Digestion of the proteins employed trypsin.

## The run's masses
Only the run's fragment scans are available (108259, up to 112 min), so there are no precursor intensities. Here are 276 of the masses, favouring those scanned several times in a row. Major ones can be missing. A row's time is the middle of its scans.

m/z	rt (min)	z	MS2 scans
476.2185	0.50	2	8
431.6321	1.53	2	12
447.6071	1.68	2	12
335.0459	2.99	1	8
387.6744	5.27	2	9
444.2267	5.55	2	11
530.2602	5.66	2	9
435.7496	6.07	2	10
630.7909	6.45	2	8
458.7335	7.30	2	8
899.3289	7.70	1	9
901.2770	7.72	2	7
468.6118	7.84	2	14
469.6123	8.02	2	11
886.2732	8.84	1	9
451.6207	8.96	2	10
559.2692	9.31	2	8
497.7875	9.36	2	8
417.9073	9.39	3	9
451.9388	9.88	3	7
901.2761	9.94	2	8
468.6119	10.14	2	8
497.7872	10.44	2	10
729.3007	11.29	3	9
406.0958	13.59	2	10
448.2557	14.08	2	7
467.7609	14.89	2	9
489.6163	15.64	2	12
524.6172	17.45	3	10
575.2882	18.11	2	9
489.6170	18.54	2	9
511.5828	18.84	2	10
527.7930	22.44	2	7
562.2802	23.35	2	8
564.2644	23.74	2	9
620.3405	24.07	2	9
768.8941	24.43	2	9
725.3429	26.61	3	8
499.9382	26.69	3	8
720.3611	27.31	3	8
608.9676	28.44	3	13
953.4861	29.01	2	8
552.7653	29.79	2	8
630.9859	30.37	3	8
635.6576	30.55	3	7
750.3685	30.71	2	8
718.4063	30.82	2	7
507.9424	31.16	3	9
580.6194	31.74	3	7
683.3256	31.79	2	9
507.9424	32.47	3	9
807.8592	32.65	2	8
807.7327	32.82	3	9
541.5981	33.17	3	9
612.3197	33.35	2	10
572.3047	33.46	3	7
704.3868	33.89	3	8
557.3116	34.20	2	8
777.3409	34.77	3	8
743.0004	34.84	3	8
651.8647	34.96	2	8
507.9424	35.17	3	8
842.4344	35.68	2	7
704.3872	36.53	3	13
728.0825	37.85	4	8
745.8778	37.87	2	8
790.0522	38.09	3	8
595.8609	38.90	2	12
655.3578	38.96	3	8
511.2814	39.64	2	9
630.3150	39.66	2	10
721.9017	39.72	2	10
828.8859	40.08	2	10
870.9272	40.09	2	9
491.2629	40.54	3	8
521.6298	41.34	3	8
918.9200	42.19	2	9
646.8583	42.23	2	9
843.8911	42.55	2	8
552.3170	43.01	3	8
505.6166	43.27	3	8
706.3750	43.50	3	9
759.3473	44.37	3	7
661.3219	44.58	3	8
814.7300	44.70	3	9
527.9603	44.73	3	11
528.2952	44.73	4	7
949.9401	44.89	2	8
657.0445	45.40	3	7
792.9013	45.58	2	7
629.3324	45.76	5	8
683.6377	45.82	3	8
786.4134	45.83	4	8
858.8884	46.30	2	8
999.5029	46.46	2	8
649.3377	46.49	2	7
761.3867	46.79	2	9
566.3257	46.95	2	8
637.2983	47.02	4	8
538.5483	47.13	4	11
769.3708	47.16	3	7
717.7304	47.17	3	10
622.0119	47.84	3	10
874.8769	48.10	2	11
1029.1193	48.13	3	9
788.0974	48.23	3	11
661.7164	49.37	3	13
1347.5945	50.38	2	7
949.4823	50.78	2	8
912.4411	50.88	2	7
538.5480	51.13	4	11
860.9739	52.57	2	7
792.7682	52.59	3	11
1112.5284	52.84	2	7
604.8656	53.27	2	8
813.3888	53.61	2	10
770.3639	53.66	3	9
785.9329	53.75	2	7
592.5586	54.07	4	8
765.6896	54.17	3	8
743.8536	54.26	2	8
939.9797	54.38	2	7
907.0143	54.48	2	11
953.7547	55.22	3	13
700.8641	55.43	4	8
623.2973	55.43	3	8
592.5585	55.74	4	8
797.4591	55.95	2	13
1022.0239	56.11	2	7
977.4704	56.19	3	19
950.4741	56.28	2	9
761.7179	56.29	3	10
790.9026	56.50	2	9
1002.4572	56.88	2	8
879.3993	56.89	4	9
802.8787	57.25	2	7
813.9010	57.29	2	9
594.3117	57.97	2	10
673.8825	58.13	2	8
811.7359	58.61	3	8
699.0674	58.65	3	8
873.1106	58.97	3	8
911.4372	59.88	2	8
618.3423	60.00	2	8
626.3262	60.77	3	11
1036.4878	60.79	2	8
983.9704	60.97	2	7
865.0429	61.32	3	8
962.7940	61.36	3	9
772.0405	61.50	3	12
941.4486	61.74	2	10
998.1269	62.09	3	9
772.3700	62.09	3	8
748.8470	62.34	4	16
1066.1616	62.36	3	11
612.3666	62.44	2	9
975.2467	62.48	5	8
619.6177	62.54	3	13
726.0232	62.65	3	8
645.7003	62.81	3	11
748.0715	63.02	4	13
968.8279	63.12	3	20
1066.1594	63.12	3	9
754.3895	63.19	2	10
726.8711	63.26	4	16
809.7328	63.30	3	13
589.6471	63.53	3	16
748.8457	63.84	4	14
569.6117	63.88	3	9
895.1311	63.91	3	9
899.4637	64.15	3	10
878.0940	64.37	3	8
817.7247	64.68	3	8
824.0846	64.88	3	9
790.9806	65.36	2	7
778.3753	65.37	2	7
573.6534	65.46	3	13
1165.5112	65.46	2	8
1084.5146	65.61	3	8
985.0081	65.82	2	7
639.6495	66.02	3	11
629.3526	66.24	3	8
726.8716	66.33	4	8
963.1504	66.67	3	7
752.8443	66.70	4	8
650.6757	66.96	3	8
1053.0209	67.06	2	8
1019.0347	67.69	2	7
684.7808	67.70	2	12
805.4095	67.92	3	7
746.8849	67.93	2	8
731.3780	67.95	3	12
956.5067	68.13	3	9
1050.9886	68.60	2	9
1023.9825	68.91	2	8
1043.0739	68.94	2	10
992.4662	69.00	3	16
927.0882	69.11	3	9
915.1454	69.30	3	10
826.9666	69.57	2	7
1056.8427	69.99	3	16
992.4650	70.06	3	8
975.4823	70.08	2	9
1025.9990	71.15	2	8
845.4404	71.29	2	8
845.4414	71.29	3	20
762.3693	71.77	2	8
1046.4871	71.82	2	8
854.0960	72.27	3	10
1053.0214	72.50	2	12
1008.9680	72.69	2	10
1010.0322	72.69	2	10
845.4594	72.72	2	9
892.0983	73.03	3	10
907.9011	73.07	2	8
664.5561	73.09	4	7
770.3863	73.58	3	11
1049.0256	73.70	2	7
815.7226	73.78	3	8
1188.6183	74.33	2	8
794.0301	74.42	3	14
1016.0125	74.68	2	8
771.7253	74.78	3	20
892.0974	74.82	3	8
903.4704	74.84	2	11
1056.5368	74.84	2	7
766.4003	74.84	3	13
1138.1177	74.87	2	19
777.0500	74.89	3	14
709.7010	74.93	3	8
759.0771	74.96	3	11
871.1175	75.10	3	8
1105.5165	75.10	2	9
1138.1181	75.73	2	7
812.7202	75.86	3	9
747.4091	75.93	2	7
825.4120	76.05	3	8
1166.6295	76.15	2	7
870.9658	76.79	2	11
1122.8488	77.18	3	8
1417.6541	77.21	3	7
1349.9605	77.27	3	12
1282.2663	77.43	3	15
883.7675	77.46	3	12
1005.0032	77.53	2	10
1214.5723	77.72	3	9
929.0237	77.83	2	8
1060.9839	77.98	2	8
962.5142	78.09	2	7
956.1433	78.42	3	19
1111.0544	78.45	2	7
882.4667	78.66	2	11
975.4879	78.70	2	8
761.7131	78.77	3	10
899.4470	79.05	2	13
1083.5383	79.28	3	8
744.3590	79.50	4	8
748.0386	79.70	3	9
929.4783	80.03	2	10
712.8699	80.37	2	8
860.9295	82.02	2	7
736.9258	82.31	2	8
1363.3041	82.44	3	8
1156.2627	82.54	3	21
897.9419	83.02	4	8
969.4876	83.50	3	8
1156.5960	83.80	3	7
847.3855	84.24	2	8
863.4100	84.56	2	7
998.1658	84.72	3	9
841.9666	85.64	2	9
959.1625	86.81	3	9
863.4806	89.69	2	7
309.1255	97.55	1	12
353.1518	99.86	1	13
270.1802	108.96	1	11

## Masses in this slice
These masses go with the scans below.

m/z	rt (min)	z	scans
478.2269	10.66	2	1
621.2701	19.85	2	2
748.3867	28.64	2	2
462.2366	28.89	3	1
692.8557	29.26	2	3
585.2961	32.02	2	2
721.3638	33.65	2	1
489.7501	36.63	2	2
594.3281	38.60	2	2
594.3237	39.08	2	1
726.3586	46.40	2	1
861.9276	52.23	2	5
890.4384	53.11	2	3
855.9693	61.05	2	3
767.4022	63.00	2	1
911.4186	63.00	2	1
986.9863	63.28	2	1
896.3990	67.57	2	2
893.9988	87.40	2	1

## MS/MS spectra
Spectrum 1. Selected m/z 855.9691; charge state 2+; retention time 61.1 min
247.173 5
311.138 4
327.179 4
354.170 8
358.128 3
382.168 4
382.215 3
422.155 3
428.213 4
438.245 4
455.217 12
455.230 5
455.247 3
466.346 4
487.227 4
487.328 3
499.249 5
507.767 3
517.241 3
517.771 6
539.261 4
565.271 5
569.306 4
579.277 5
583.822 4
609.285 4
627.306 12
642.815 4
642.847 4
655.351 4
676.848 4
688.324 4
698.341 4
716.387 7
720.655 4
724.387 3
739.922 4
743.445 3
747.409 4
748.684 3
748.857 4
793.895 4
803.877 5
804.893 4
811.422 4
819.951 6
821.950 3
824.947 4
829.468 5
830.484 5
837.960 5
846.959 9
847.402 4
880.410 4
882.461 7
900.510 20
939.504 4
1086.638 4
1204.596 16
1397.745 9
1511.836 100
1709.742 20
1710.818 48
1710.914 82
Leading candidate: AGAPGTTAALALLNDQVK
Confidence: probable, 90%
Peak labels: 354.170 b5; 428.213 int PGTTA; 455.230 b6; 499.249 int PGTTAA; 609.285 b8-18; 627.306 b8; 698.341 b9; 716.387 y6; 747.409 y15-18^2+; 811.422 b10; 829.468 y7; 846.959 precursor-18^2+; 882.461 b11; 900.510 y8; 1397.745 y14-17; 1511.836 y15; 1710.914 precursor

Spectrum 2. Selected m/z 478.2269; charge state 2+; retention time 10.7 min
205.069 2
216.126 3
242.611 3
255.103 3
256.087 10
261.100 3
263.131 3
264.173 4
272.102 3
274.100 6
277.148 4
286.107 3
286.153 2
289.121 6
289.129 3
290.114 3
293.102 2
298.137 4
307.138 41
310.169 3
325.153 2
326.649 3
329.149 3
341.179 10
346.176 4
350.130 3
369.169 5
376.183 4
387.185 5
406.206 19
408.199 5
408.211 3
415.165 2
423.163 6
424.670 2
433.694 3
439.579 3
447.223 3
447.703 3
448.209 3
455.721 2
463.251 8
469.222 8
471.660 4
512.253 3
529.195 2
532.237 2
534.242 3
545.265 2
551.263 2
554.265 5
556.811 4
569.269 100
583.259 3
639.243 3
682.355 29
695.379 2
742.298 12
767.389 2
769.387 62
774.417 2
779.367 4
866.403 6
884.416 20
Leading candidate: ADSIYVC[+57.0215]K
Confidence: confident, 99%
Peak labels: 256.087 b3-18; 274.100 b3; 289.129 y2-18; 290.114 y2-17; 307.138 y2; 369.169 b4-18; 376.183 y6-18^2+; 387.185 b4; 406.206 y3; 423.163 int YVC[+57.0215]; 463.251 int SIYV; 469.222 precursor-18^2+; 532.237 b5-18; 551.263 y4-18; 569.269 y4; 682.355 y5; 769.387 y6; 866.403 y7-18; 884.416 y7

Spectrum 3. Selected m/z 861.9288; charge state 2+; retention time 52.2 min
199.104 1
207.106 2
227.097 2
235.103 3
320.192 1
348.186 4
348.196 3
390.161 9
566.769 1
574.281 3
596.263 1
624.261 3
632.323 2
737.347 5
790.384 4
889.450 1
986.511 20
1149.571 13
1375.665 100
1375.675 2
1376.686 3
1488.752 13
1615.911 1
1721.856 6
Leading candidate: AYIPEYPVGTADDIAK
Confidence: probable, 90%
Peak labels: 235.103 b2; 320.192 a3; 348.196 b3; 566.769 y11-17^2+; 574.281 b5; 632.323 y6; 737.347 b6; 790.384 y8; 889.450 y9; 986.511 y10; 1149.571 y11; 1375.675 y13; 1376.686 y13 M+1; 1488.752 y14

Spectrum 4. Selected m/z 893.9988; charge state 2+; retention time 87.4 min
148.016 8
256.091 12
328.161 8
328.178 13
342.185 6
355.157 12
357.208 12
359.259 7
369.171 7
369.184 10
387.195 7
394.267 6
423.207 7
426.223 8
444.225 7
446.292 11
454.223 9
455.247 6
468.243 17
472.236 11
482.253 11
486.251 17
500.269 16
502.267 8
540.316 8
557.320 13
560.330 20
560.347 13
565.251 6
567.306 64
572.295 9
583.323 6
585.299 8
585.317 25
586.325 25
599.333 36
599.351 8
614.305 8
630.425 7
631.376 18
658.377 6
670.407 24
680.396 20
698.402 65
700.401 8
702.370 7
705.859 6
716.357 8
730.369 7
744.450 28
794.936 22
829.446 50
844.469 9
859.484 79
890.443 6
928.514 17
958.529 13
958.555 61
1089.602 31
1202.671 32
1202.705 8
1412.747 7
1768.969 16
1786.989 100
Leading candidate: VVEGSILMVDLANSIVK
Confidence: confident, 99%
Peak labels: 359.259 y3; 446.292 y4; 454.223 b5-18; 472.236 b5; 560.347 y5; 567.306 b6-18; 585.317 b6; 631.376 y6; 658.377 y12^2+; 670.407 a7; 680.396 b7-18; 698.402 b7; 744.450 y7; 794.936 y15^2+; 829.446 b8; 844.469 y16^2+; 859.484 y8; 928.514 b9; 958.555 y9; 1089.602 y10; 1202.671 y11; 1786.989 precursor

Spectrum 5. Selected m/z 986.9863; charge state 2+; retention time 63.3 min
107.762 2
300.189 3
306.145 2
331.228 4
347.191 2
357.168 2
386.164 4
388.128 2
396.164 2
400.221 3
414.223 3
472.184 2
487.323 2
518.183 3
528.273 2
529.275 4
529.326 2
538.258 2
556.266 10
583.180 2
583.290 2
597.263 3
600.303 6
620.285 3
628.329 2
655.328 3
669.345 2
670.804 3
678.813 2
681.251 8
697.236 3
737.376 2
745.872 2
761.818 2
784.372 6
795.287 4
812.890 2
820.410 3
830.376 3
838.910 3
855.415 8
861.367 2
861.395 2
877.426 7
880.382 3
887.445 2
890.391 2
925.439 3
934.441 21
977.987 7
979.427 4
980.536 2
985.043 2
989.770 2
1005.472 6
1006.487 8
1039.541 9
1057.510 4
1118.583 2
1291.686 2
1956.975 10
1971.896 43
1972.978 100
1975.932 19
Leading candidate: AQADAVVEALAGGSSLEDAAK
Confidence: confident, 98%
Peak labels: 386.164 b4; 528.273 a6; 538.258 b6-18; 556.266 b6; 628.329 y6-18; 655.328 b7; 784.372 b8; 820.410 y8; 855.415 b9; 877.426 y9; 887.445 y19^2+; 934.441 y10; 977.987 precursor-18^2+; 1005.472 y11; 1039.541 b11; 1118.583 y12; 1972.978 precursor

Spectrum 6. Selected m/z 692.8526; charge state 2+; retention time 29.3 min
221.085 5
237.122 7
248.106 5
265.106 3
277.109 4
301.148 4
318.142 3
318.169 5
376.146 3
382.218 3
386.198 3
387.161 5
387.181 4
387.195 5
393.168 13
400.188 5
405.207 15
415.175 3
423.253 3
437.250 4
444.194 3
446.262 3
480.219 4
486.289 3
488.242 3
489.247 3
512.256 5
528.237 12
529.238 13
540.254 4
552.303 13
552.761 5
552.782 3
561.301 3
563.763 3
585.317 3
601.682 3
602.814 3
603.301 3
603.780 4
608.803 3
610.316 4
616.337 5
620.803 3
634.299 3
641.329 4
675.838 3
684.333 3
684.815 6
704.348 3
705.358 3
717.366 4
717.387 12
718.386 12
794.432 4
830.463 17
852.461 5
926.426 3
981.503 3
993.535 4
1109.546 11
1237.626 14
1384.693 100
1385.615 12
Leading candidate: FKEEGIEYTIR
Confidence: confident, 99%
Peak labels: 387.195 b3-18; 405.207 b3; 540.254 b9-18^2+; 552.303 y4; 610.316 y10-18^2+; 684.333 precursor-17^2+; 704.348 b6; 794.432 y6; 1109.546 y9; 1237.626 y10; 1384.693 precursor

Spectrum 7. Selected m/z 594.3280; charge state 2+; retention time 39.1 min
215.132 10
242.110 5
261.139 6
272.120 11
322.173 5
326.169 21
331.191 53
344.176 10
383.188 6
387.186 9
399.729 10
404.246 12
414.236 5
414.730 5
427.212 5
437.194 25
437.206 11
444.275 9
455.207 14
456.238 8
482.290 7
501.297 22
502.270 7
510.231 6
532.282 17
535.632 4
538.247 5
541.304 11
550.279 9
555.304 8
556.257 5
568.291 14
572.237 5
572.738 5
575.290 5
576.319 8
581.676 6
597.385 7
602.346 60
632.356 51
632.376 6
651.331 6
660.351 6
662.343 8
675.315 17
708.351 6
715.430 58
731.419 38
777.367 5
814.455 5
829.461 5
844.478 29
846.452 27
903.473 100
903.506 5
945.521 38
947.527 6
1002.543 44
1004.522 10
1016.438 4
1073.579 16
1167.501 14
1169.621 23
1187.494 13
Leading candidate: ELTELTGLPSK
Confidence: confident, 99%
Peak labels: 326.169 b3-18; 331.191 y3; 344.176 b3; 414.236 y8-17^2+; 444.275 y4; 455.207 b4-18; 501.297 y5; 568.291 b5-18; 602.346 y6; 715.430 y7; 844.478 y8; 945.521 y9

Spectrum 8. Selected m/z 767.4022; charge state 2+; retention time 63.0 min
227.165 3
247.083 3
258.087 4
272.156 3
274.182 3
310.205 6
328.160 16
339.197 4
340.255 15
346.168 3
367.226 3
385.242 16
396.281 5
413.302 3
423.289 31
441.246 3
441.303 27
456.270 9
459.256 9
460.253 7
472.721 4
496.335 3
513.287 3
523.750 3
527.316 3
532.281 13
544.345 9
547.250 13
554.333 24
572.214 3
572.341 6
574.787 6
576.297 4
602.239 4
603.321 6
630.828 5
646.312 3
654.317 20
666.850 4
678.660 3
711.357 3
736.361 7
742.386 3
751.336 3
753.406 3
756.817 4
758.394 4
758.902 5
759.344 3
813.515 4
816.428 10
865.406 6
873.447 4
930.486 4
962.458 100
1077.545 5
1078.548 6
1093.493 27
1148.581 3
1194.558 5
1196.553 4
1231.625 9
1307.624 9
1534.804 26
Leading candidate: IILTMPETMSIER
Confidence: confident, 99%
Peak labels: 340.255 b3; 423.289 b4-18; 441.303 b4; 472.721 y8-18^2+; 544.345 a5; 547.250 y9^2+; 554.333 b5-18; 572.341 b5; 654.317 y11^2+; 736.361 y6; 758.394 precursor-18^2+; 758.902 precursor-18^2+ M+1; 865.406 y7; 962.458 y8; 1093.493 y9; 1307.624 y11

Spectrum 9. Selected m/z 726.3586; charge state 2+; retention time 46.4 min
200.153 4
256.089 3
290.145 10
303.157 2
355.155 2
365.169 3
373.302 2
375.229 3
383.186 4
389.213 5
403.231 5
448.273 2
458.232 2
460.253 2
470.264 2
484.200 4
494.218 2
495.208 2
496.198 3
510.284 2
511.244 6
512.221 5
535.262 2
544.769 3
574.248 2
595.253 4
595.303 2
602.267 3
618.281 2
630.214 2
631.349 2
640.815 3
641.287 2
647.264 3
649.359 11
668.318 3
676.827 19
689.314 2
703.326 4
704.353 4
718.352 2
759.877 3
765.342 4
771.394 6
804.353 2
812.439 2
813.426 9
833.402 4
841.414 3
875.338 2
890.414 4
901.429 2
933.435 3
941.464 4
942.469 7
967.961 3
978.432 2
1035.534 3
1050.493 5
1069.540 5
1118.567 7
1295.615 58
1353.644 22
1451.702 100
Leading candidate: VGPEQEYFIVDR
Confidence: confident, 99%
Peak labels: 290.145 y2; 355.155 int PEQ; 383.186 b4; 389.213 y3; 484.200 int PEQE; 494.218 b5-17; 511.244 b5; 535.262 y8^2+; 631.349 y5-18; 647.264 int PEQEY; 649.359 y5; 668.318 y11-17^2+; 676.827 y11^2+; 812.439 y6; 941.464 y7; 1069.540 y8; 1295.615 y10; 1451.702 precursor

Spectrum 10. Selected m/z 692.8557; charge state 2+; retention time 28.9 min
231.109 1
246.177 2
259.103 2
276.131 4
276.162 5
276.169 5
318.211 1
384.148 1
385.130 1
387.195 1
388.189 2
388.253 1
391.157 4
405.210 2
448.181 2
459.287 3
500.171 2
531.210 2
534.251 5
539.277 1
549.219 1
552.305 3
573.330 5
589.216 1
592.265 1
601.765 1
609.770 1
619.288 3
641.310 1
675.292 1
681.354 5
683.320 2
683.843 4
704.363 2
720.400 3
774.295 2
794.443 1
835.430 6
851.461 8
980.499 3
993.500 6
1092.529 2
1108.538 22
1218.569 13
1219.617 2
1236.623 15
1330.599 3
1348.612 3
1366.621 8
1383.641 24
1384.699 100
Same precursor as scan 6 and at about the same time. Recurring here: scan 6's b3, b6, y4 and y6.
Leading candidate: FKEEGIEYTIR
Confidence: probable, 90%
Peak labels: 276.169 b2; 388.189 b3-17; 405.210 b3; 534.251 b4; 552.305 y4; 681.354 y5; 683.843 precursor-18^2+; 704.363 b6; 794.443 y6; 851.461 y7; 980.499 y8; 1092.529 y9-17; 1219.617 y10-18; 1384.699 precursor
Probable second peptide in the scan: FQDGTDFNAAAVK, charge 2, m/z 692.33; its peaks: 276.131 b2; 388.253 y4; 391.157 b3; 448.181 b4; 459.287 y5; 573.330 y6; 720.400 y7; 835.430 y8; 993.500 y10

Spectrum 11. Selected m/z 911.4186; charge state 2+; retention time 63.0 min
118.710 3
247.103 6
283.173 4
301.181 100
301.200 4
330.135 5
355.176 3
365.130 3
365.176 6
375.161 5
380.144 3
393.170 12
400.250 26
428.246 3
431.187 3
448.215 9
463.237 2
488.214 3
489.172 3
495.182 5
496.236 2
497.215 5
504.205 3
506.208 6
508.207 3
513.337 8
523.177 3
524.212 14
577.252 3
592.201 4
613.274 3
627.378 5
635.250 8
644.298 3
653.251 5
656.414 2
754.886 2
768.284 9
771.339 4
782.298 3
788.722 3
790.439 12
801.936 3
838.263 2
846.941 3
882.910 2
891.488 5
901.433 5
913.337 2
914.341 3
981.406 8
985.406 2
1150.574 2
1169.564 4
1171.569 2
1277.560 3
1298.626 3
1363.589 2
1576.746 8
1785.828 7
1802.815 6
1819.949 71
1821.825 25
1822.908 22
Leading candidate: GTSFMEDYTYNLVPGK
Confidence: confident, 99%
Peak labels: 283.173 y3-18; 301.181 y3; 375.161 b4-18; 380.144 int DYT; 393.170 b4; 400.250 y4; 506.208 b5-18; 513.337 y5; 523.177 int FMED; 524.212 b5; 627.378 y6; 635.250 b6-18; 653.251 b6; 768.284 b7; 790.439 y7; 882.910 y15^2+; 891.488 y8; 913.337 b8-18; 1169.564 y10; 1298.626 y11; 1576.746 y13; 1821.825 precursor

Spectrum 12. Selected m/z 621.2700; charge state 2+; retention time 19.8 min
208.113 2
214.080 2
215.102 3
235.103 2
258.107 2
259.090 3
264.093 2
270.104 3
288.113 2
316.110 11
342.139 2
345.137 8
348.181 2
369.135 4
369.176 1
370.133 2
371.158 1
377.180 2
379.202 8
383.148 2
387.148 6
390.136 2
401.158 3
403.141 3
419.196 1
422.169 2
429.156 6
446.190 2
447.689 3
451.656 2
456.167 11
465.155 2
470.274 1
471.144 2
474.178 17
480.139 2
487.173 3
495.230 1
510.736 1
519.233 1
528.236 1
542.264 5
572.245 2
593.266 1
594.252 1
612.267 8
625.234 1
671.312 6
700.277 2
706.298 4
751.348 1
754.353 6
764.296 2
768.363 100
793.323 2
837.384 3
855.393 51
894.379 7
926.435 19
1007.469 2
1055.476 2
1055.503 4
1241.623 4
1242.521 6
Leading candidate: GEEASPEYFGR
Confidence: confident, 99%
Peak labels: 259.090 int EE; 288.113 a3; 316.110 b3; 369.135 b4-18; 379.202 y3; 387.148 b4; 419.196 y7-18^2+; 456.167 b5-18; 474.178 b5; 519.233 y9-18^2+; 528.236 y9^2+; 542.264 y4; 594.252 int PEYFG; 612.267 precursor-18^2+; 671.312 y5; 700.277 b7; 751.348 y6-17; 768.363 y6; 837.384 y7-18; 855.393 y7; 926.435 y8; 1055.476 y9

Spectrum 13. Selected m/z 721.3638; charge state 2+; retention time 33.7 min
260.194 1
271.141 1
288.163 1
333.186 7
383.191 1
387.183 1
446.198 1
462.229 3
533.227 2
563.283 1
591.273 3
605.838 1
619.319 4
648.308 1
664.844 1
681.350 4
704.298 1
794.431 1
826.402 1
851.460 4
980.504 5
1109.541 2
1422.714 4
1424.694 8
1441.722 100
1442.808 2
Relative to scan 10, this peptide measures about 57.02 Da heavier. The peaks in common include scan 10's y5, y6, y7 and y8. Moved by the same mass: scan 10's b2 to 333.186, b3 to 462.229, b4 to 591.273.
Leading candidate: [+57.0215]-FKEEGIEYTIR
Confidence: probable, 85%
Other possibilities: anything else - unlikely, 15%
Peak labels: 333.186 b2; 387.183 int KEE; 462.229 b3; 591.273 b4; 619.319 y10^2+; 648.308 b5; 681.350 y5; 794.431 y6; 851.460 y7; 980.504 y8; 1109.541 y9; 1441.722 precursor

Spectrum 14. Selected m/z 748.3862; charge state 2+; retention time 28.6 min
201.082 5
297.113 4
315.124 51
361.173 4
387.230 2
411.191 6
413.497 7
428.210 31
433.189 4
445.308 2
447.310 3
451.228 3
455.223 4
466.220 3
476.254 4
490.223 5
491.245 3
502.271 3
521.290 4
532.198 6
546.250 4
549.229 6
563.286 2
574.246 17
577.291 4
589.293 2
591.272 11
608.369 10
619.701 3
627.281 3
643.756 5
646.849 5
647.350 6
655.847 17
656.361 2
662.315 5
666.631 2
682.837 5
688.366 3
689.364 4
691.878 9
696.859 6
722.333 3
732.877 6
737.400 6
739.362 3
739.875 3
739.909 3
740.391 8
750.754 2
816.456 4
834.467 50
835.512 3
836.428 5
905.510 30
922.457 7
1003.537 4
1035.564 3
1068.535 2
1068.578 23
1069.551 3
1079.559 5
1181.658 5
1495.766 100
Leading candidate: NAEIYAPEYLGKK
Confidence: confident, 99%
Peak labels: 297.113 b3-18; 315.124 b3; 411.191 b4-17; 428.210 b4; 445.308 y4; 574.246 b5-17; 591.272 b5; 608.369 y5; 646.849 y11-18^2+; 647.350 y11-17^2+; 655.847 y11^2+; 662.315 b6; 688.366 int PEYLGK; 737.400 y6; 739.875 precursor-17^2+; 816.456 y7-18; 834.467 y7; 905.510 y8; 1068.578 y9; 1181.658 y10; 1495.766 precursor

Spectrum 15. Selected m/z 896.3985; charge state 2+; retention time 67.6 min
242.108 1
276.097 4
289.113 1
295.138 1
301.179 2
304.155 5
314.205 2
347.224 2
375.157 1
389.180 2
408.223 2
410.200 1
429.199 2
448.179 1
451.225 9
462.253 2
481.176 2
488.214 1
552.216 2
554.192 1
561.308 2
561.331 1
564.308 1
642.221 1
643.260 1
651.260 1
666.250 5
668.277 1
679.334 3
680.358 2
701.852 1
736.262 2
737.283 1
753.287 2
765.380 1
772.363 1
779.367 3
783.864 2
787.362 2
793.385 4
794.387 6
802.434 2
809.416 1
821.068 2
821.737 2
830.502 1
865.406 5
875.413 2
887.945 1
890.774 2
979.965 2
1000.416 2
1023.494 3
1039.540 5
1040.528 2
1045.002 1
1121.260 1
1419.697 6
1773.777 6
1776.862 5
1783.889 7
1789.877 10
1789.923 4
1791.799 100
Leading candidate: unknown

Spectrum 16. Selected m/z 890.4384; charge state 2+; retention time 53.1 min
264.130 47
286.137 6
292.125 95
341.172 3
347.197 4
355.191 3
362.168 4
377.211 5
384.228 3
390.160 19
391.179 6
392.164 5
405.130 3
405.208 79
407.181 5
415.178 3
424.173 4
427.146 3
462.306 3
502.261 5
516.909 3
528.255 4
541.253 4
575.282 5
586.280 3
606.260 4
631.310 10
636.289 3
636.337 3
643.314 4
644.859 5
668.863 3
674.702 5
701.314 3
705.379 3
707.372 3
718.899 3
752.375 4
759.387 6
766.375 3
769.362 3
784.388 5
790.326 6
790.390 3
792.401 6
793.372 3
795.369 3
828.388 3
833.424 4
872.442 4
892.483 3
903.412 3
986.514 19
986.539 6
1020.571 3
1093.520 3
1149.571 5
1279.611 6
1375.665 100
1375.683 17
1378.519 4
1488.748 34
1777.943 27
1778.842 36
Leading candidate: [+57.0215]-AYIPEYPVGTADDIAK
Confidence: possible, 40%
Other possibilities: anything else - possible, 60%
Peak labels: 264.130 a2; 292.125 b2; 377.211 a3; 405.208 b3; 415.178 int ADDI; 502.261 b4; 575.282 y11^2+; 586.280 int PEYPV; 631.310 b5; 790.390 y8; 872.442 y9-17; 986.514 y10; 1149.571 y11; 1375.665 y13; 1488.748 y14

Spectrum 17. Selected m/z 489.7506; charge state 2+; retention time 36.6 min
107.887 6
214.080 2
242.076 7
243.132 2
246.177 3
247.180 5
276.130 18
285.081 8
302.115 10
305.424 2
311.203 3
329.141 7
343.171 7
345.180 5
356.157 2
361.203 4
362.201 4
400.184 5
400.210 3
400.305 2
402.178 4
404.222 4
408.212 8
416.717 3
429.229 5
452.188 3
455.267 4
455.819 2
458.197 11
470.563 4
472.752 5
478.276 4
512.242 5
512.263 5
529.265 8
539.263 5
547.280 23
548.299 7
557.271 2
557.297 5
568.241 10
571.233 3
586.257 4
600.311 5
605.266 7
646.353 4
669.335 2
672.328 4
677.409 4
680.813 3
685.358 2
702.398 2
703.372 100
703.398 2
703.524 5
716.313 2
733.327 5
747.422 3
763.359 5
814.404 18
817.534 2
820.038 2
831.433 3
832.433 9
Leading candidate: FQGVWDVK
Confidence: confident, 99%
Peak labels: 246.177 y2; 276.130 b2; 343.171 int GVW; 361.203 y3; 458.197 int GVWD; 529.265 y4-18; 547.280 y4; 646.353 y5; 685.358 y6-18; 703.372 y6; 716.313 b6-17; 733.327 b6; 814.404 b7-18; 831.433 y7

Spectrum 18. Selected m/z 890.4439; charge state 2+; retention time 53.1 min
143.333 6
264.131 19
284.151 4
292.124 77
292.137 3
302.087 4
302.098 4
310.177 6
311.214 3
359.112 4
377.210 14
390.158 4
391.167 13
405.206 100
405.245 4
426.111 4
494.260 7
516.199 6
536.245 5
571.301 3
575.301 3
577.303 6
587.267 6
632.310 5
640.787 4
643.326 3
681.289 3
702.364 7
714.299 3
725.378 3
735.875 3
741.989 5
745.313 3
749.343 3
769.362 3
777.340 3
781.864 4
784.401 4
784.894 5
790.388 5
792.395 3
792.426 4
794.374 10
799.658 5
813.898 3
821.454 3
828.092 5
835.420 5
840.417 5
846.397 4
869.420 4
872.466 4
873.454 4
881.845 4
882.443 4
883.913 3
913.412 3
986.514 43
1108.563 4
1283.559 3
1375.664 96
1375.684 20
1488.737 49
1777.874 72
Leading candidate: [+57.0215]-AYIPEYPVGTADDIAK
Confidence: unlikely, 25%
Other possibilities: anything else - likely, 75%
Peak labels: 264.131 a2; 292.124 b2; 302.098 int ADD; 405.206 b3; 575.301 y11^2+; 735.875 y14-18^2+; 790.388 y8; 794.374 b6; 986.514 y10; 1375.684 y13; 1488.737 y14

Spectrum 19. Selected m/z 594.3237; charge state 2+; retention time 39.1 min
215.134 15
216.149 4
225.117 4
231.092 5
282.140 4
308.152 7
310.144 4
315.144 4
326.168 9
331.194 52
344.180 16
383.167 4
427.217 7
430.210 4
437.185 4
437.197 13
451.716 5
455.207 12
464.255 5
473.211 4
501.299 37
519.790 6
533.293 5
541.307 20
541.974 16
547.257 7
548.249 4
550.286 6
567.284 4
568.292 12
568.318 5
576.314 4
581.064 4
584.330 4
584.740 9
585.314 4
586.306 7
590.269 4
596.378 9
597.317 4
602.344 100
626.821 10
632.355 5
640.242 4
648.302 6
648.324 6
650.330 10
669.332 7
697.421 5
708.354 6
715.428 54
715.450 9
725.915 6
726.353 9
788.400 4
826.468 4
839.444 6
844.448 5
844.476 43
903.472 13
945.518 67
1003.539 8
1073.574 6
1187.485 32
The same precursor as scan 7 and at about the same time. The peaks in common include that scan's b3, y3, y5, y6, y7, y8 and y9.
Leading candidate: ELTELTGLPSK
Confidence: confident, 99%
Peak labels: 215.134 a2; 326.168 b3-18; 331.194 y3; 344.180 b3; 455.207 b4-18; 464.255 y9-18^2+; 473.211 b4; 501.299 y5; 568.292 b5-18; 584.330 y6-18; 585.314 precursor-18^2+; 586.306 b5; 602.344 y6; 669.332 b6-18; 697.421 y7-18; 715.428 y7; 726.353 b7-18; 826.468 y8-18; 839.444 b8-18; 844.476 y8; 945.518 y9

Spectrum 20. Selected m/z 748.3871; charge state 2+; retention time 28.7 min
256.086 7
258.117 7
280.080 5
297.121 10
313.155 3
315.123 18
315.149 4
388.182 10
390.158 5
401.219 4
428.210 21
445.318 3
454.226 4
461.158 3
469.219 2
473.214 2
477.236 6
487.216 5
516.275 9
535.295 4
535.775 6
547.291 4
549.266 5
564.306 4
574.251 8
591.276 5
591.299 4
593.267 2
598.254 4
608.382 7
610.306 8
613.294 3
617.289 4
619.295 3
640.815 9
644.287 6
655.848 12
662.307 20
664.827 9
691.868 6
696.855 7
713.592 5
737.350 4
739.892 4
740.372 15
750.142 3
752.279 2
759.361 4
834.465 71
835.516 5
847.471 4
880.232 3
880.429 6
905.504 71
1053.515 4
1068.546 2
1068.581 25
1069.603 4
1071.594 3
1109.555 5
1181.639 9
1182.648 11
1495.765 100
The same precursor as scan 14 and at about the same time. Recurring here: that scan's b6, y4, y5, y7, y8, y9, y10 and y11^2+.
Leading candidate: NAEIYAPEYLGKK
Confidence: confident, 99%
Peak labels: 297.121 b3-18; 315.123 b3; 428.210 b4; 445.318 y4; 574.251 b5-17; 591.276 b5; 608.382 y5; 644.287 b6-18; 655.848 y11^2+; 662.307 b6; 759.361 b7; 834.465 y7; 905.504 y8; 1068.581 y9; 1181.639 y10; 1182.648 y10 M+1; 1495.765 precursor

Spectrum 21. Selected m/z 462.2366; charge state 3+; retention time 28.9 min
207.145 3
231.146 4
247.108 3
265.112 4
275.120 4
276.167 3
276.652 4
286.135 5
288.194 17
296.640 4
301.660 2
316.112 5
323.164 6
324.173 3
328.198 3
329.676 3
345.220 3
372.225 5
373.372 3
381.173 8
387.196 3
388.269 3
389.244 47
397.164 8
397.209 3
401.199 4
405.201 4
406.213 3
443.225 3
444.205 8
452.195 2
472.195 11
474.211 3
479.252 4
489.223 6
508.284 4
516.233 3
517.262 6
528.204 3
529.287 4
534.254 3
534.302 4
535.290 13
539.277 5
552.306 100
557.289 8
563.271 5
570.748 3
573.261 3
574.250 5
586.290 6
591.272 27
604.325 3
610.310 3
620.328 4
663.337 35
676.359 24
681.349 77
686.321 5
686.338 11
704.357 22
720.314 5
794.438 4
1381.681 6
Same neutral mass as scan 6, in a different charge state and at about the same time. The peaks in common include that scan's b3, b6, y4 and y6.
Leading candidate: FKEEGIEYTIR
Confidence: confident, 99%
Peak labels: 276.167 b2; 276.652 y4^2+; 288.194 y2; 316.112 int EEG; 372.225 y3-17; 387.196 b3-18; 389.244 y3; 405.201 b3; 444.205 int KEEG; 516.233 b4-18; 534.254 b4; 534.302 y4-18; 535.290 y4-17; 552.306 y4; 573.261 b5-18; 574.250 b5-17; 591.272 b5; 610.310 y10-18^2+; 663.337 y5-18; 676.359 a6; 681.349 y5; 686.338 b6-18; 704.357 b6; 794.438 y6

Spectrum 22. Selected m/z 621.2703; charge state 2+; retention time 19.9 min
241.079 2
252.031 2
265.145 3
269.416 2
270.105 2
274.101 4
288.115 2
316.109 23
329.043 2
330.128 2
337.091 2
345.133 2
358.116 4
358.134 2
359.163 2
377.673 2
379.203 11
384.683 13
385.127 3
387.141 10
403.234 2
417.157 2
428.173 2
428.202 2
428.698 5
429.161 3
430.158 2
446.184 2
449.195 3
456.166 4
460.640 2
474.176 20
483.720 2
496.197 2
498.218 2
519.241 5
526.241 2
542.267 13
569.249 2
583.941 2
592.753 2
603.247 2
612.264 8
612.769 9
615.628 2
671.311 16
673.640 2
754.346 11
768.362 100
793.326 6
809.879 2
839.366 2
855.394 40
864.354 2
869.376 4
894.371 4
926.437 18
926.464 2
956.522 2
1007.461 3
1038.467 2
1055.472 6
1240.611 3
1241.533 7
The same precursor as scan 12 and at about the same time. Shared peaks include scan 12's b5, y3, y4, y5, y6, y7, y8 and y9.
Leading candidate: GEEASPEYFGR
Confidence: confident, 99%
Peak labels: 288.115 a3; 316.109 b3; 330.128 int EEA; 379.203 y3; 384.683 y6^2+; 387.141 b4; 417.157 int EEAS; 428.202 y7^2+; 446.184 a5; 456.166 b5-18; 474.176 b5; 519.241 y9-18^2+; 542.267 y4; 592.753 y10^2+; 612.264 precursor-18^2+; 612.769 precursor-17^2+; 671.311 y5; 768.362 y6; 855.394 y7; 926.437 y8; 1038.467 y9-17; 1055.472 y9; 1241.533 precursor

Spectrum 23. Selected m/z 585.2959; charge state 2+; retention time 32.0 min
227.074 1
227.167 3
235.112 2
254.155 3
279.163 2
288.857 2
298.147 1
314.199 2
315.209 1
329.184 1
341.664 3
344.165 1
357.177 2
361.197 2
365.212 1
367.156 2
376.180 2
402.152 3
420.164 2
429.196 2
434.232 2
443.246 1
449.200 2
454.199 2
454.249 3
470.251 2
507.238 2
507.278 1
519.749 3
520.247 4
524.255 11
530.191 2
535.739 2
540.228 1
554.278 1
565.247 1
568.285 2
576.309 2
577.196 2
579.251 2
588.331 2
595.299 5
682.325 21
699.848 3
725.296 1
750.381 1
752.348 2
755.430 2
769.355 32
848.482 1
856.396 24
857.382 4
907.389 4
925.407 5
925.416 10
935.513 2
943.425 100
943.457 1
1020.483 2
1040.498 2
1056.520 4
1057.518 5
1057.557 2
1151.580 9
Leading candidate: LLSSSSAYWR
Confidence: confident, 99%
Peak labels: 341.664 y5^2+; 361.197 y2; 376.180 y6-18^2+; 507.238 y3-17; 519.749 y9-18^2+; 520.247 y9-17^2+; 524.255 y3; 595.299 y4; 682.325 y5; 752.348 y6-17; 769.355 y6; 856.396 y7; 925.416 y8-18; 943.425 y8; 1056.520 y9; 1057.518 y9 M+1

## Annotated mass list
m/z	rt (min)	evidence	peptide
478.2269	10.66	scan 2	ADSIYVC[+57.0215]K
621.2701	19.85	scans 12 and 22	GEEASPEYFGR
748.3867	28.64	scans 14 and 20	NAEIYAPEYLGKK
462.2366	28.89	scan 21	FKEEGIEYTIR
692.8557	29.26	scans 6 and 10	FKEEGIEYTIR
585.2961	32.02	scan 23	LLSSSSAYWR
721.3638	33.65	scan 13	[+57.0215]-FKEEGIEYTIR
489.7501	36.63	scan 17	FQGVWDVK
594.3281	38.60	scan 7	ELTELTGLPSK
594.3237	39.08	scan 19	ELTELTGLPSK
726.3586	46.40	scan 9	VGPEQEYFIVDR
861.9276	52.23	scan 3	AYIPEYPVGTADDIAK
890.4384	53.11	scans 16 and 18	[+57.0215]-AYIPEYPVGTADDIAK (only a guess)
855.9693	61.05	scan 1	AGAPGTTAALALLNDQVK
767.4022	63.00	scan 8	IILTMPETMSIER
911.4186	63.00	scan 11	GTSFMEDYTYNLVPGK
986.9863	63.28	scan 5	AQADAVVEALAGGSSLEDAAK
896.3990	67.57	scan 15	unassigned
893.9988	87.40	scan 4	VVEGSILMVDLANSIVK